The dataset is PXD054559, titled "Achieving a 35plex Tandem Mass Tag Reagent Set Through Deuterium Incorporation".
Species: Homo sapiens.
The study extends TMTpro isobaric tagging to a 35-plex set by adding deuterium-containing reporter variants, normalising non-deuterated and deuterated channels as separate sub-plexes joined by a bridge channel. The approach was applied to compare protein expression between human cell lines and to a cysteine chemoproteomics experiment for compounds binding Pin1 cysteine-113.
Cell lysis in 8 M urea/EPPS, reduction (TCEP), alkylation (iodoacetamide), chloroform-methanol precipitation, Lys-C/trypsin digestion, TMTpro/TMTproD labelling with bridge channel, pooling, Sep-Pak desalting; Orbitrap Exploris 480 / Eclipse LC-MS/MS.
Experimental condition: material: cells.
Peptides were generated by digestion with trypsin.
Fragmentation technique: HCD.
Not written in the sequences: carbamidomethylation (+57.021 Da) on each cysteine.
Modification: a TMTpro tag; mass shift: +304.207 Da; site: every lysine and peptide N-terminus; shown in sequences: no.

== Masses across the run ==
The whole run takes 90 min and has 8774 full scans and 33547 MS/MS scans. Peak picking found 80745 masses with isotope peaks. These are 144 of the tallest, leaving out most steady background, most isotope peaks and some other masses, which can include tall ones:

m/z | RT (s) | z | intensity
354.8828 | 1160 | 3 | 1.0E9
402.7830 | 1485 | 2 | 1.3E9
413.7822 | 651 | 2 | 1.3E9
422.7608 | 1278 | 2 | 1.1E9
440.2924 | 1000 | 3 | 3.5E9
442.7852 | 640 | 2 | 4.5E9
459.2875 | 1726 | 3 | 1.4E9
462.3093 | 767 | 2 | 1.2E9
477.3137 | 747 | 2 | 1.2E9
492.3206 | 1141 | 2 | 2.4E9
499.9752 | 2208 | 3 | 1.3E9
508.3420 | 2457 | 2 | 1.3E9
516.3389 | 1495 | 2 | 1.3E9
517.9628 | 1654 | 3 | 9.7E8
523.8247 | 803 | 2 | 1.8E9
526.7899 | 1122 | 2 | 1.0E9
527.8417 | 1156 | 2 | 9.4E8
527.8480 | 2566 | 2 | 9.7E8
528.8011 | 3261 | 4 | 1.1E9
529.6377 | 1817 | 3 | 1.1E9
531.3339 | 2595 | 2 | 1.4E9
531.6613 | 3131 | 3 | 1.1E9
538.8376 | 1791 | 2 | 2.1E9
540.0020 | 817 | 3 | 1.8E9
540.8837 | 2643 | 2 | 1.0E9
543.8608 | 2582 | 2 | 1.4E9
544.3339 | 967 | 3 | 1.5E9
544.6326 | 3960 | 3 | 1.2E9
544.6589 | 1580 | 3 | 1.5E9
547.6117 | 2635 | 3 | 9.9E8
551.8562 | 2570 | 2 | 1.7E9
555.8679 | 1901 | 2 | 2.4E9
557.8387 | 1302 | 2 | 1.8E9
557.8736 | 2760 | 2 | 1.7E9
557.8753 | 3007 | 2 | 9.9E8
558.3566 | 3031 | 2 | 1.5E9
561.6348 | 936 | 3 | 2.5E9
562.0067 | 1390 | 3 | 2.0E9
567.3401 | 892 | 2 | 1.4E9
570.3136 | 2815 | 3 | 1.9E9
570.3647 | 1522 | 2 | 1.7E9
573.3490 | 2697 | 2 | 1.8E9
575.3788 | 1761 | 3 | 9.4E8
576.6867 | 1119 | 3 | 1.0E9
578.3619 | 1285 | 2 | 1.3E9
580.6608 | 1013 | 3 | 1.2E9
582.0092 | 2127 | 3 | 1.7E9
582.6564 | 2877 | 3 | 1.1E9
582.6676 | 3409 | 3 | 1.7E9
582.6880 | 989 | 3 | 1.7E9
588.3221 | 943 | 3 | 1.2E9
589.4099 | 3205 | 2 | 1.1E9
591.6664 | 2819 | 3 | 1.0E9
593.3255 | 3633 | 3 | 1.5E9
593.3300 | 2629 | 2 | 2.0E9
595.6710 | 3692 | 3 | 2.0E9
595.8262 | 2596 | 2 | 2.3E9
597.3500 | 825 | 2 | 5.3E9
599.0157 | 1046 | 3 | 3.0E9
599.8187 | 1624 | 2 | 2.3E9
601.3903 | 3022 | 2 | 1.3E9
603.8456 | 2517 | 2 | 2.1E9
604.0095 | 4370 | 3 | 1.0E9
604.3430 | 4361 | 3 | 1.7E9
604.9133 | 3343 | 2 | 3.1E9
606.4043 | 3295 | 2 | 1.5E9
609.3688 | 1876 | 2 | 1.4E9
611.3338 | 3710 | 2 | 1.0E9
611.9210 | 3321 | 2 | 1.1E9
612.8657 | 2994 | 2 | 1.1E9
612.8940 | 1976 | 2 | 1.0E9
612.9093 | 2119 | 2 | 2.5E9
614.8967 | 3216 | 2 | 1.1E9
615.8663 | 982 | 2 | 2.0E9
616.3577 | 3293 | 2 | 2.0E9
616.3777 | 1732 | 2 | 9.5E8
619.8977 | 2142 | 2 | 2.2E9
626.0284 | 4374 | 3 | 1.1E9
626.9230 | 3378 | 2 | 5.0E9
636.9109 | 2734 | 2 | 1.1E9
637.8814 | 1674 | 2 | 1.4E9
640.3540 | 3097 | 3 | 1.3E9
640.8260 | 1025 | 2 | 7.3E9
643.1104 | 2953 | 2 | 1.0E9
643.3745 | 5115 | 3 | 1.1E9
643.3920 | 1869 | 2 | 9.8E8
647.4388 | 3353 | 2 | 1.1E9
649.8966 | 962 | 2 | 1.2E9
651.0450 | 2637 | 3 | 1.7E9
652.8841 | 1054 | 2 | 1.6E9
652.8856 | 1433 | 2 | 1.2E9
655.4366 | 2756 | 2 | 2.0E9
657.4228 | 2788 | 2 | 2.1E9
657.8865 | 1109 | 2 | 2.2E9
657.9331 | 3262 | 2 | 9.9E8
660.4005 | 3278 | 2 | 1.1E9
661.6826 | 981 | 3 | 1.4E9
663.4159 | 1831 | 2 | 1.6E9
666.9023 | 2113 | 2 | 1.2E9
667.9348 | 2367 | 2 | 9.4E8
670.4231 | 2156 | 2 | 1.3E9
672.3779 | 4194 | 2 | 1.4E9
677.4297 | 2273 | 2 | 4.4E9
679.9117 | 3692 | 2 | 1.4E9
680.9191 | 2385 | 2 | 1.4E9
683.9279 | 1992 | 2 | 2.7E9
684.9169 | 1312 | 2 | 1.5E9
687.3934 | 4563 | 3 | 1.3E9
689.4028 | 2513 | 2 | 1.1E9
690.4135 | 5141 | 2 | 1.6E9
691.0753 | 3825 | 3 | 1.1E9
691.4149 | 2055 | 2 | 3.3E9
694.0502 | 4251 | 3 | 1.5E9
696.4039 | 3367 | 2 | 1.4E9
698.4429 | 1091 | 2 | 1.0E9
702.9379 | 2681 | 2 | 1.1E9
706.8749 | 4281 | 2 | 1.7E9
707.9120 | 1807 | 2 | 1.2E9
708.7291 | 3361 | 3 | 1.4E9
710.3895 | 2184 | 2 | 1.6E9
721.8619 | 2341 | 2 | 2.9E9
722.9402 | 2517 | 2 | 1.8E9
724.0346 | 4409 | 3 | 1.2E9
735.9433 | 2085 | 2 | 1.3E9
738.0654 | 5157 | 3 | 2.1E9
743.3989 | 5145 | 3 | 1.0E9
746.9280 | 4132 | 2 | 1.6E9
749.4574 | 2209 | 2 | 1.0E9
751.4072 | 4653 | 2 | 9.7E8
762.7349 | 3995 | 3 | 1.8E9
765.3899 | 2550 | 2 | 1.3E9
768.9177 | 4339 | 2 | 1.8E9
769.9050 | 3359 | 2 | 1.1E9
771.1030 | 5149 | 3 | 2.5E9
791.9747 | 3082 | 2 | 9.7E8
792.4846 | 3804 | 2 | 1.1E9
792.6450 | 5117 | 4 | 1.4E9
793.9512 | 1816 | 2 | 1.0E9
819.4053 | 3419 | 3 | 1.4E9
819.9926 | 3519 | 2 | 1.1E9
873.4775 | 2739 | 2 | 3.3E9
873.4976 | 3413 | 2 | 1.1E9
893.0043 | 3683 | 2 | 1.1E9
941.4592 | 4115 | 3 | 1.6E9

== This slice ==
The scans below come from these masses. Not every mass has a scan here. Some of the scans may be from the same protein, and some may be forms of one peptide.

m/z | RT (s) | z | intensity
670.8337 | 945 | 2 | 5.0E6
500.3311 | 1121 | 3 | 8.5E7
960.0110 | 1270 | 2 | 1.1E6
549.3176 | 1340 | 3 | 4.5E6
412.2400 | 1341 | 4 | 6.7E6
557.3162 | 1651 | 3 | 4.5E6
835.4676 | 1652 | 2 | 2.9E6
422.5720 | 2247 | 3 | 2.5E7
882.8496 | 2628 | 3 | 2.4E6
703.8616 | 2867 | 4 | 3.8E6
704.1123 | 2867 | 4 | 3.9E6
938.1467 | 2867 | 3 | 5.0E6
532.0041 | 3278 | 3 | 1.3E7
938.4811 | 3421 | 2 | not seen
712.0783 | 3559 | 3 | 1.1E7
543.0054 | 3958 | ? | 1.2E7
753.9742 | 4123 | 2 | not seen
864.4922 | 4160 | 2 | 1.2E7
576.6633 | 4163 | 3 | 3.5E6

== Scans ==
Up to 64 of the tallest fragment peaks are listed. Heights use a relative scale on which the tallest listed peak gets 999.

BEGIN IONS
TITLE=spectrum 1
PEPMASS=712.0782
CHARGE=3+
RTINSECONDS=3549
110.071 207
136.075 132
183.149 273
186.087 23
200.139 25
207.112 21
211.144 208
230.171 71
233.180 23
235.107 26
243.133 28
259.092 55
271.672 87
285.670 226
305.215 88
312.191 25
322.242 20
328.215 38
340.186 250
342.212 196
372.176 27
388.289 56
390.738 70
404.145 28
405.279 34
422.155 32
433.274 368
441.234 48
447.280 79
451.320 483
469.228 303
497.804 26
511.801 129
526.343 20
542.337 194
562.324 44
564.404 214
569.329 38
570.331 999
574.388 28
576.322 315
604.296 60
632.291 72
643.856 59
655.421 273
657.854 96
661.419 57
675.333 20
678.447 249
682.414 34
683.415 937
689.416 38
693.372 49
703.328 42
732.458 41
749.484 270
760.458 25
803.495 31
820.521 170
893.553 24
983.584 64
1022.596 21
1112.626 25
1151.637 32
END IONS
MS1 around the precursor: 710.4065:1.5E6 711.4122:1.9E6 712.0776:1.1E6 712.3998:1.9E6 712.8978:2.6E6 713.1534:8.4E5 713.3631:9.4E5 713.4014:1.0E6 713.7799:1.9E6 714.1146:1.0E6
Peak assignments:
* 110.071 = immonium H
* 136.075 = immonium Y
* 183.149 = internal IP-CO
* 186.087 = internal AN
* 207.112 = internal YA-CO
* 211.144 = internal IP
* 235.107 = internal YA
* 243.133 = internal LE
* 259.092 = internal EE
* 285.670 = b2++
* 305.215 = tag ion
* 340.186 = internal PLE
* 342.212 = b3++
* 372.176 = internal LEE
* 390.738 = b4++
* 404.145 = internal EEY-H2O
* 405.279 = a1
* 422.155 = internal EEY
* 433.274 = b1
* 447.280 = b5++
* 451.320 = y1
* 469.228 = internal PLEE
* 511.801 = b6++
* 542.337 = a2
* 564.404 = y2
* 570.331 = b2
* 576.322 = b7++
* 632.291 = internal PLEEY
* 655.421 = a3
* 657.854 = b8++
* 661.419 = y3-NH3
* 678.447 = y3
* 683.415 = b3
* 693.372 = b9++
* 703.328 = internal PLEEYA
* 732.458 = y4-NH3
* 749.484 = y4
* 803.495 = y5-NH3
* 820.521 = y5
* 893.553 = b5
* 983.584 = y6
* 1022.596 = b6
* 1112.626 = y7
* 1151.637 = b7
Candidate: QHIPLEEYAANLK (0.99)
Source protein: Isoamyl acetate-hydrolyzing esterase 1 homolog (IAH1, Q2TAA2)

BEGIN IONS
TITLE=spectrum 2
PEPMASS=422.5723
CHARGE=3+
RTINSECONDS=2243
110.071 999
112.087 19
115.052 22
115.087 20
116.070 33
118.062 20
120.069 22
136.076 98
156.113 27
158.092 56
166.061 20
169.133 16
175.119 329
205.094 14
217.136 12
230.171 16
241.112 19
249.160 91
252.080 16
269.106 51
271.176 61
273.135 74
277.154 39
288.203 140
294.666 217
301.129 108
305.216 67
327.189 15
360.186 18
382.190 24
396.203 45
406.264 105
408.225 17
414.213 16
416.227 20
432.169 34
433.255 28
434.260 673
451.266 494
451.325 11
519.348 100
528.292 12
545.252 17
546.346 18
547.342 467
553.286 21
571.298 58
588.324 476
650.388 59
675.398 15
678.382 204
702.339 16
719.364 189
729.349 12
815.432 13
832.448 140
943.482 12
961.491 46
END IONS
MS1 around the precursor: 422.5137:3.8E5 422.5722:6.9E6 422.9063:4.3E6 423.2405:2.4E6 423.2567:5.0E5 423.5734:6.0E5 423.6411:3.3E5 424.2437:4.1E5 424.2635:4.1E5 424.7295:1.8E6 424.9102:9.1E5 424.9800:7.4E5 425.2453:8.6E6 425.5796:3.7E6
Peak assignments:
* 110.071 = immonium H
* 112.087 = immonium R-NH3
* 136.076 = immonium Y
* 158.092 = y1-NH3
* 175.119 = y1
* 241.112 = internal MH-CO
* 249.160 = internal YL-CO
* 269.106 = internal MH
* 271.176 = y2-NH3
* 273.135 = internal HY-CO
* 277.154 = internal YL
* 288.203 = y2
* 294.666 = y4++
* 301.129 = internal HY
* 305.216 = tag ion
* 360.186 = y5++
* 382.190 = internal LMH
* 406.264 = a1
* 408.225 = b4++
* 414.213 = internal HYL
* 432.169 = internal MHY
* 433.255 = y3-H2O
* 434.260 = b1
* 451.266 = y3
* 519.348 = a2
* 545.252 = internal LMHY
* 547.342 = b2
* 571.298 = y4-NH3
* 588.324 = y4
* 650.388 = a3
* 678.382 = b3
* 702.339 = y5-NH3
* 719.364 = y5
* 815.432 = b4
* 832.448 = y6
Candidate: ELMHYLR (0.99)
Source protein: Condensin-2 complex subunit D3 (NCAPD3, P42695)

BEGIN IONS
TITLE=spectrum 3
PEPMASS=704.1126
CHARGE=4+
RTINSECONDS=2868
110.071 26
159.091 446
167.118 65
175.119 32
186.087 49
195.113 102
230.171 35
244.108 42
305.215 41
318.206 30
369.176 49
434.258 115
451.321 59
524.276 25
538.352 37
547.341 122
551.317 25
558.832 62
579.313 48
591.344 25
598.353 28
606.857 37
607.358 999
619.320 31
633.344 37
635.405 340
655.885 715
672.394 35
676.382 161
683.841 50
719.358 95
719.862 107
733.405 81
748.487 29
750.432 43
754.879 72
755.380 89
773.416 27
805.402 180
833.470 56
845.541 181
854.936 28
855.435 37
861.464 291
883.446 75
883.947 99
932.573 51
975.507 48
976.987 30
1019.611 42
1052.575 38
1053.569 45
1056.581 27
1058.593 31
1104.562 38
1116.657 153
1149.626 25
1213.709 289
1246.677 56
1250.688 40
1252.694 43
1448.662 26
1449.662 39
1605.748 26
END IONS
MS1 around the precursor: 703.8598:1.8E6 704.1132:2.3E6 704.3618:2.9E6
Peak assignments:
* 159.091 = immonium W
* 175.119 = y1
* 305.215 = tag ion
* 434.258 = b1
* 547.341 = b2
* 619.320 = y7++
* 676.382 = b3
* 683.841 = y8++
* 719.358 = y9++
* 719.862 = y9++ 13C
* 733.405 = b4
* 754.879 = y10++
* 755.380 = y10++ 13C
* 805.402 = y11++
* 833.470 = a5
* 854.936 = y12++
* 855.435 = y12++ 13C
* 861.464 = b5
* 883.446 = y13++
* 883.947 = y13++ 13C
* 1104.562 = b7
Candidate: EIEGQWGVTAAEEEEENKR as its M+1 isotope (0.99)
Source protein: Gamma-tubulin complex component 3 (TUBGCP3, Q96CW5)

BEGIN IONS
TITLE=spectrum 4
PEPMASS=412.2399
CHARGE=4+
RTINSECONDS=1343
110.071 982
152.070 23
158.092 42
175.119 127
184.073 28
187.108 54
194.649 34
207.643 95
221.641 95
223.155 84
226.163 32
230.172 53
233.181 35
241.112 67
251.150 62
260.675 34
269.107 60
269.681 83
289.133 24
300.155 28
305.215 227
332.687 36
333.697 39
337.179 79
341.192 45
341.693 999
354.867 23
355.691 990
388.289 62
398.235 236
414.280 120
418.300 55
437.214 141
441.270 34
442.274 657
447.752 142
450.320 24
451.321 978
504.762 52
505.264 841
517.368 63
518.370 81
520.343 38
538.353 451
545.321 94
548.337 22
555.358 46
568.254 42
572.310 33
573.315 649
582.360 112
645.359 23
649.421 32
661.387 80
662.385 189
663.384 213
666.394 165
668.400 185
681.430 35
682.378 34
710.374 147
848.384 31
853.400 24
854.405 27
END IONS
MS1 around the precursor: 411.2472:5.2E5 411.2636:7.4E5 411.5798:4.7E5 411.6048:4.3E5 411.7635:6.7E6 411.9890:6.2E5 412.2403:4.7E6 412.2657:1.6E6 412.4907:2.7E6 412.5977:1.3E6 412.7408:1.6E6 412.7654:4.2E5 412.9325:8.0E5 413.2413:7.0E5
Peak assignments:
* 110.071 = immonium H
* 187.108 = internal VS
* 221.641 = b1++
* 223.155 = internal HI-CO
* 226.163 = y1++
* 241.112 = internal MH-CO
* 251.150 = internal HI
* 260.675 = y2-H2O++
* 269.107 = internal MH
* 269.681 = y2++
* 300.155 = internal IAD
* 305.215 = tag ion
* 337.179 = b6+++
* 355.691 = b3++
* 414.280 = a1
* 437.214 = internal HIAD
* 442.274 = b1
* 447.752 = b5++
* 451.321 = y1
* 505.264 = b6++
* 520.343 = y2-H2O
* 538.353 = y2
* 545.321 = a2
* 573.315 = b2
* 682.378 = a3
* 710.374 = b3
Candidate: HMHIADVSK (0.99)
Source protein: Syntaxin-binding protein 2 (STXBP2, Q15833)

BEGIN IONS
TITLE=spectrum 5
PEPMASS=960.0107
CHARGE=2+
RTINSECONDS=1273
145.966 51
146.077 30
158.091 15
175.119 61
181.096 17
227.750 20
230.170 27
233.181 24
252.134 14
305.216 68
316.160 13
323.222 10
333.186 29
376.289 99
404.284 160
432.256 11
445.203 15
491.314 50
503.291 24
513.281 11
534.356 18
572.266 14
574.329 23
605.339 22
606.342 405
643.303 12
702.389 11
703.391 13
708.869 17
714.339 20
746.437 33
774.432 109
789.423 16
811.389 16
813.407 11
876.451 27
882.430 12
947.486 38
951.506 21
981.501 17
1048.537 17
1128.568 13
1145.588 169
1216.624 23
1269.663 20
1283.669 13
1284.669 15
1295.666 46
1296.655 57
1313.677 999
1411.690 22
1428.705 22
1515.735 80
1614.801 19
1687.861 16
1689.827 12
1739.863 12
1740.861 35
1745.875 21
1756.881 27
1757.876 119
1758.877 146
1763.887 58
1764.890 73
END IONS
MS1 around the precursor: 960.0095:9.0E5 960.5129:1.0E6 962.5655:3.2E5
Peak assignments:
* 158.091 = y1-NH3
* 175.119 = y1
* 305.216 = tag ion
* 316.160 = y3-NH3
* 333.186 = y3
* 376.289 = a1
* 404.284 = b1
* 432.256 = y4
* 491.314 = b2
* 503.291 = y5
* 572.266 = internal PTASSQ
* 574.329 = y6
* 606.342 = b3
* 702.389 = y7
* 703.391 = b4
* 746.437 = a5
* 774.432 = b5
* 789.423 = y8
* 876.451 = y9
* 947.486 = y10
* 951.506 = p-NH3++
* 1048.537 = y11
* 1128.568 = y12-NH3
* 1145.588 = y12
* 1216.624 = y13
* 1295.666 = y14-H2O
* 1296.655 = y14-NH3
* 1313.677 = y14
* 1411.690 = y15-NH3
* 1428.705 = y15
* 1515.735 = y16
Candidate: VSDPAPTASSQAAVSAR (0.99)
Source protein: Syntaxin-binding protein 2 (STXBP2, Q15833)

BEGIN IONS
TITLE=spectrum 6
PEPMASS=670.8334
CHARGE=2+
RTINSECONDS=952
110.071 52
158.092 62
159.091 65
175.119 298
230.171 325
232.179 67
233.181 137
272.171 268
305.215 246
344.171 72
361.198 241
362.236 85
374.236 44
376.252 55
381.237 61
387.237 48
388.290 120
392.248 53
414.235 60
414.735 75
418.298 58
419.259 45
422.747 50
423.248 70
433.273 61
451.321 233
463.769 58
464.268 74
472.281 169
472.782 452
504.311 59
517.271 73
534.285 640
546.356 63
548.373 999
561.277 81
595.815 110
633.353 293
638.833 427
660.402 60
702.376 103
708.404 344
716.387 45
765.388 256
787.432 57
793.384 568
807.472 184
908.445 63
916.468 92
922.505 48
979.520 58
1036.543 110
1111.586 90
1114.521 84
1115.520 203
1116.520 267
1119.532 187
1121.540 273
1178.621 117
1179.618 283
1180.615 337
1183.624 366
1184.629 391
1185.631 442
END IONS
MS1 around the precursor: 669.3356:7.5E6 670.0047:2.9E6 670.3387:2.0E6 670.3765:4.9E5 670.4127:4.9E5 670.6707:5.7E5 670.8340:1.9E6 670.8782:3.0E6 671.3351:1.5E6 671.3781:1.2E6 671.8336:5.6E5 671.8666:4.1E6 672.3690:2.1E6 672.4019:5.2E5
Peak assignments:
* 158.092 = y1-NH3
* 159.091 = immonium W
* 175.119 = y1
* 305.215 = tag ion
* 344.171 = y2-NH3
* 361.198 = y2
* 376.252 = b1
* 504.311 = b2
* 561.277 = y4
* 638.833 = p-CH4SO++
* 716.387 = b4-CH4SO
* 916.468 = b6-CH4SO
Candidate: AQM[+15.9949]EAEWR (0.90)
Source protein: UPF0488 protein C8orf33 (C8orf33, Q9H7E9)

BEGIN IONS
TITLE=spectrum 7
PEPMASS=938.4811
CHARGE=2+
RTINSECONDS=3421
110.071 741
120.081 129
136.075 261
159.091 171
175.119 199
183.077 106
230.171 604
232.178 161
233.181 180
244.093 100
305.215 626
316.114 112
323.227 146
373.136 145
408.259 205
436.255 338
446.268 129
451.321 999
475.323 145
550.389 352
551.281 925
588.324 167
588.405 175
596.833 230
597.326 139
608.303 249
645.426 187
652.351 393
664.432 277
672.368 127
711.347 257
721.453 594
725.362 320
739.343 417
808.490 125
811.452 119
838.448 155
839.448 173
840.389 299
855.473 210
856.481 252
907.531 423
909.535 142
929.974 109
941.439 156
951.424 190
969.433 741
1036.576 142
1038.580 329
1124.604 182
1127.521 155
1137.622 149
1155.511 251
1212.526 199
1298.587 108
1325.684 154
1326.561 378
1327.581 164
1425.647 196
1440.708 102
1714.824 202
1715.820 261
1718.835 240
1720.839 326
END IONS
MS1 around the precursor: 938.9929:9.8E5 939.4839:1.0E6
Peak assignments:
* 159.091 = immonium W
* 305.215 = tag ion
* 408.259 = a1
* 436.255 = b1
* 451.321 = y1
* 550.389 = y2
* 551.281 = b2
* 608.303 = b3
* 664.432 = y3
* 711.347 = a4
* 721.453 = y4
* 739.343 = b4
* 840.389 = b5
* 907.531 = y5
* 929.974 = p-NH3++
* 941.439 = a6
* 951.424 = b6-H2O
* 969.433 = b6
* 1036.576 = y6
* 1127.521 = a7
* 1137.622 = y7
* 1155.511 = b7
* 1212.526 = b8
* 1325.684 = y9
* 1425.647 = b10
* 1440.708 = y10
Candidate: MDGMTEWGNVK (0.99)
Source protein: tRNA pseudouridine(38/39) synthase (PUS3, Q9BZE2)

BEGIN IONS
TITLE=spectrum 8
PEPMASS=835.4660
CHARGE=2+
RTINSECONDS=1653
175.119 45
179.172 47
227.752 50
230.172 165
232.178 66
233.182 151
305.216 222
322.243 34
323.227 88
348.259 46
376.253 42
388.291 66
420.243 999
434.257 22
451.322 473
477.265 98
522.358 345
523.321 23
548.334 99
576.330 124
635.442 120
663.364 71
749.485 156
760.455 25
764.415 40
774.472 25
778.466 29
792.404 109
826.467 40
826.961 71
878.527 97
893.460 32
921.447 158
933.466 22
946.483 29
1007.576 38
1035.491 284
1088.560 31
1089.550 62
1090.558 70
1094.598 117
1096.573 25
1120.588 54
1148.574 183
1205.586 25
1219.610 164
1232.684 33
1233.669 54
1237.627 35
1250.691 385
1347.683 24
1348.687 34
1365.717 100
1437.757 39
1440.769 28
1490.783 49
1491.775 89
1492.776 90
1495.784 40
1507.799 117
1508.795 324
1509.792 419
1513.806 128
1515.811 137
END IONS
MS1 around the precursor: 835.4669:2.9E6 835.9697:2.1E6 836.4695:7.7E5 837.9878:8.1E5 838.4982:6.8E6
Peak assignments:
* 305.216 = tag ion
* 420.243 = b1
* 451.322 = y1
* 477.265 = b2
* 522.358 = y2
* 548.334 = a3
* 576.330 = b3
* 635.442 = y3
* 663.364 = b4
* 749.485 = y4
* 764.415 = a5
* 792.404 = b5
* 826.467 = p-H2O++
* 826.961 = p-NH3++
* 878.527 = y5
* 893.460 = a6
* 921.447 = b6
* 1007.576 = y6
* 1035.491 = b7
* 1094.598 = y7
* 1120.588 = a8
* 1148.574 = b8
* 1219.610 = b9
* 1232.684 = y9-H2O
* 1233.669 = y9-NH3
* 1250.691 = y9
Candidate: N[+0.9840]GVSEENLAK (0.99)
Source protein: Syntaxin-binding protein 2 (STXBP2, Q15833)

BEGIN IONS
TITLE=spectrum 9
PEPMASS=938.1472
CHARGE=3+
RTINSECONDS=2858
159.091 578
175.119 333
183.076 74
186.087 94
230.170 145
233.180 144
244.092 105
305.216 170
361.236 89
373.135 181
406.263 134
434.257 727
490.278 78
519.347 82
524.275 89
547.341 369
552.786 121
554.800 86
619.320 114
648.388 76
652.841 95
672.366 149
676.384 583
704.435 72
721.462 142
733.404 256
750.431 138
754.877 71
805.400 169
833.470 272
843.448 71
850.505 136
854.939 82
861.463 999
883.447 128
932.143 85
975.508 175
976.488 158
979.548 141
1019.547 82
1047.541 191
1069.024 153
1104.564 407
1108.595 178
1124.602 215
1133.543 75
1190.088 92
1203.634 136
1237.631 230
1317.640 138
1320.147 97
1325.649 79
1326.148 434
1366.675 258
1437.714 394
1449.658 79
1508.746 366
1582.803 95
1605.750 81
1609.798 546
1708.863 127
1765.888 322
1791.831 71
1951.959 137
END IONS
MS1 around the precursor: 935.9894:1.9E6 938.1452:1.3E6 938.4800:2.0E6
Peak assignments:
* 159.091 = immonium W
* 175.119 = y1
* 186.087 = internal GQ
* 244.092 = internal EN
* 305.216 = tag ion
* 361.236 = y3++
* 373.135 = internal EEN
* 406.263 = a1
* 434.257 = b1
* 490.278 = y5++
* 519.347 = a2
* 547.341 = b2
* 554.800 = y6++
* 619.320 = y7++
* 648.388 = a3
* 676.384 = b3
* 704.435 = y3-NH3
* 721.462 = y3
* 733.404 = b4
* 754.877 = y10++
* 805.400 = y11++
* 833.470 = a5
* 843.448 = b5-H2O
* 850.505 = y4
* 854.939 = y12++
* 861.463 = b5
* 883.447 = y13++
* 932.143 = p-H2O+++
* 976.488 = y14++
* 979.548 = y5
* 1019.547 = a6
* 1047.541 = b6
* 1069.024 = y16++
* 1104.564 = b7
* 1108.595 = y6
* 1133.543 = y17++
* 1190.088 = y18++
* 1203.634 = b8
* 1237.631 = y7
* 1366.675 = y8
* 1437.714 = y9
* 1508.746 = y10
* 1609.798 = y11
* 1708.863 = y12
* 1765.888 = y13
* 1951.959 = y14
Candidate: EIEGQWGVTAAEEEEENKR (0.99)
Source protein: Gamma-tubulin complex component 3 (TUBGCP3, Q96CW5)

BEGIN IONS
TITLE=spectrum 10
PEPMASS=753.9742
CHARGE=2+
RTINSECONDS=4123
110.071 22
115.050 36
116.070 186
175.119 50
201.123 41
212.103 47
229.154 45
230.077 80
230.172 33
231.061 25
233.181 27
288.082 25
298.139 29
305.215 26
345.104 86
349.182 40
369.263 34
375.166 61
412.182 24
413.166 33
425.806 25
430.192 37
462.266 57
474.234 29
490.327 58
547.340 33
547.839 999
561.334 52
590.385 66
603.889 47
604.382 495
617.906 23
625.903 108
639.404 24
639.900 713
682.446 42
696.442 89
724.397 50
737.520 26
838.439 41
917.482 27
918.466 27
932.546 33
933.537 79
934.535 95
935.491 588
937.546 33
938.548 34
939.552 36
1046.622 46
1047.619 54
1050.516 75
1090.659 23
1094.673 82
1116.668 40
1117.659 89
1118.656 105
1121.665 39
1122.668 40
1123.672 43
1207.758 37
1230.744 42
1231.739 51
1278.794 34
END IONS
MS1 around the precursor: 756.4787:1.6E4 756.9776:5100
Peak assignments:
* 116.070 = y1
* 229.154 = y2
* 305.215 = tag ion
* 547.839 = b4++
* 604.382 = b5++
* 639.900 = b6++
* 696.442 = b7++
* 737.520 = b1
* 1094.673 = b4
* 1207.758 = b5
* 1278.794 = b6
Candidate: KLEDIALP (0.95)
Source protein: Syntaxin-binding protein 2 (STXBP2, Q15833)

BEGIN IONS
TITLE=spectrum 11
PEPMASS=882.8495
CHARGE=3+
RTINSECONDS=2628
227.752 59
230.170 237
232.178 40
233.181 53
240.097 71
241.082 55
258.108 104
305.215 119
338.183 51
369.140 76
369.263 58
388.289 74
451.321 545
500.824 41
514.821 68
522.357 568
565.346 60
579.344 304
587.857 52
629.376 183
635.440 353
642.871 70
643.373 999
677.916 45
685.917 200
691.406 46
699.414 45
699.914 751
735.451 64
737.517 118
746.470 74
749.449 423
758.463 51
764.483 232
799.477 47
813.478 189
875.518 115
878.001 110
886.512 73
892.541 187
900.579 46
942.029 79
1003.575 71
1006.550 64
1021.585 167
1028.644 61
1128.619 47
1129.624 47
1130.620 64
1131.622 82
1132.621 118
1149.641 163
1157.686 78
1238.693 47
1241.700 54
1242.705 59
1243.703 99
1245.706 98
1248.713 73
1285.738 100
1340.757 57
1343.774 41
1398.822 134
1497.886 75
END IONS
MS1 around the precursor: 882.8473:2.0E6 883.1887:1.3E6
Peak assignments:
* 240.097 = internal QE-H2O
* 258.108 = internal QE
* 305.215 = tag ion
* 369.263 = b1++
* 451.321 = y1
* 514.821 = b3++
* 522.357 = y2
* 579.344 = b4++
* 635.440 = y3
* 643.373 = b5++
* 691.406 = b6-NH3++
* 699.914 = b6++
* 737.517 = b1
* 746.470 = y4-H2O
* 749.449 = b7++
* 764.483 = y4
* 813.478 = b8++
* 875.518 = y5-NH3
* 878.001 = b9++
* 892.541 = y5
* 900.579 = b2
* 942.029 = b10++
* 1003.575 = y6-H2O
* 1006.550 = b11++
* 1021.585 = y6
* 1028.644 = b3
* 1131.622 = y7-H2O
* 1132.621 = y7-NH3
* 1149.641 = y7
* 1157.686 = b4
* 1248.713 = y8
* 1285.738 = b5
* 1343.774 = y9-H2O
* 1398.822 = b6
* 1497.886 = b7
Candidate: KYQEQLVQEQELAK (0.99)
Source protein: Condensin-2 complex subunit D3 (NCAPD3, P42695)

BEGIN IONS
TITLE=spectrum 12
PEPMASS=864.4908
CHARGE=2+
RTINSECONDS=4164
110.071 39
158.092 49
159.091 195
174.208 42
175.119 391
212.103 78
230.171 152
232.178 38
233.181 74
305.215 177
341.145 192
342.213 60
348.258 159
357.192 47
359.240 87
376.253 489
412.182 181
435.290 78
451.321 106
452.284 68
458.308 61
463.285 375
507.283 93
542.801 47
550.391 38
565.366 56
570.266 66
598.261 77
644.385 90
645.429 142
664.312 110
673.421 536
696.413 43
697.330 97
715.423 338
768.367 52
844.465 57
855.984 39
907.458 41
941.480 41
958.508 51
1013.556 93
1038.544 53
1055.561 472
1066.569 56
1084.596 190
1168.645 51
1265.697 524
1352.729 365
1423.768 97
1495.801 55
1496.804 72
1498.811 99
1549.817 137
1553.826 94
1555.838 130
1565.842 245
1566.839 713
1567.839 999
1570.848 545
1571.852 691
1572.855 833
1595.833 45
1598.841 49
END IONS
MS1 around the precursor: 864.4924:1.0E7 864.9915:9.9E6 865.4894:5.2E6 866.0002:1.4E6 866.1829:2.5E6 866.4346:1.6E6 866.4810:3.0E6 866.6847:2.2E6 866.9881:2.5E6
Peak assignments:
* 158.092 = y1-NH3
* 159.091 = immonium W
* 175.119 = y1
* 212.103 = internal PN
* 305.215 = tag ion
* 341.145 = internal PNE
* 342.213 = y3-NH3
* 348.258 = a1
* 357.192 = internal AWV
* 359.240 = y3
* 376.253 = b1
* 412.182 = internal PNEA
* 435.290 = a2
* 458.308 = y4
* 463.285 = b2
* 598.261 = internal PNEAW
* 644.385 = y5
* 673.421 = b4
* 697.330 = internal PNEAWV
* 715.423 = y6
* 844.465 = y7
* 855.984 = p-NH3++
* 941.480 = y8-NH3
* 958.508 = y8
* 1013.556 = b7
* 1038.544 = y9-NH3
* 1055.561 = y9
* 1084.596 = b8
* 1168.645 = y10
* 1265.697 = y11
* 1352.729 = y12
Candidate: ASPLPNEAWVALR (0.99)
Source protein: F-box/LRR-repeat protein 8 (FBXL8, Q96CD0)

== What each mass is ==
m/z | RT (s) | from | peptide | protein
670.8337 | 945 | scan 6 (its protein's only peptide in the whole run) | AQM[+15.9949]EAEWR | C8orf33 (rests on one peptide)
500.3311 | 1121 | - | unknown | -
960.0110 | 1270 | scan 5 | VSDPAPTASSQAAVSAR | STXBP2
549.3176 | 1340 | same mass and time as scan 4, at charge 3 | HMHIADVSK | STXBP2
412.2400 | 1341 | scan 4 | HMHIADVSK | STXBP2
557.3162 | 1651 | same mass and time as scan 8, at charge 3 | N[+0.9840]GVSEENLAK | STXBP2
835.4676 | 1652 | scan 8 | N[+0.9840]GVSEENLAK | STXBP2
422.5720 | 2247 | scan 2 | ELMHYLR | NCAPD3
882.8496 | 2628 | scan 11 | KYQEQLVQEQELAK | NCAPD3
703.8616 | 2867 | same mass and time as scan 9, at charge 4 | EIEGQWGVTAAEEEEENKR | TUBGCP3
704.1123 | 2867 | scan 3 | EIEGQWGVTAAEEEEENKR as its M+1 isotope | TUBGCP3
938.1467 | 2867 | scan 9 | EIEGQWGVTAAEEEEENKR | TUBGCP3
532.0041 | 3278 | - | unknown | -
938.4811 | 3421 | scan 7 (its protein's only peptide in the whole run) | MDGMTEWGNVK | PUS3 (rests on one peptide)
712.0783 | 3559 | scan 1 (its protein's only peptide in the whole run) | QHIPLEEYAANLK | IAH1 (rests on one peptide)
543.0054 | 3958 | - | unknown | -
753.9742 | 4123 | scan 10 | KLEDIALP | STXBP2
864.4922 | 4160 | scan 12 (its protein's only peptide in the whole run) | ASPLPNEAWVALR | FBXL8 (rests on one peptide)
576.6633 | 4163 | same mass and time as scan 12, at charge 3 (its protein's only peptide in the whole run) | ASPLPNEAWVALR | FBXL8 (rests on one peptide)

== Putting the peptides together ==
- Scans 2 and 11: 2 peptides of Condensin-2 complex subunit D3 (NCAPD3, P42695). These scans cover residues 1222-1228 and 1258-1271 of its 1498 residues.
- Scans 4, 5, 8 and 10: 4 peptides of Syntaxin-binding protein 2 (STXBP2, Q15833). These scans cover residues 293-301, 415-424, 499-515 and 586-593 of its 593 residues.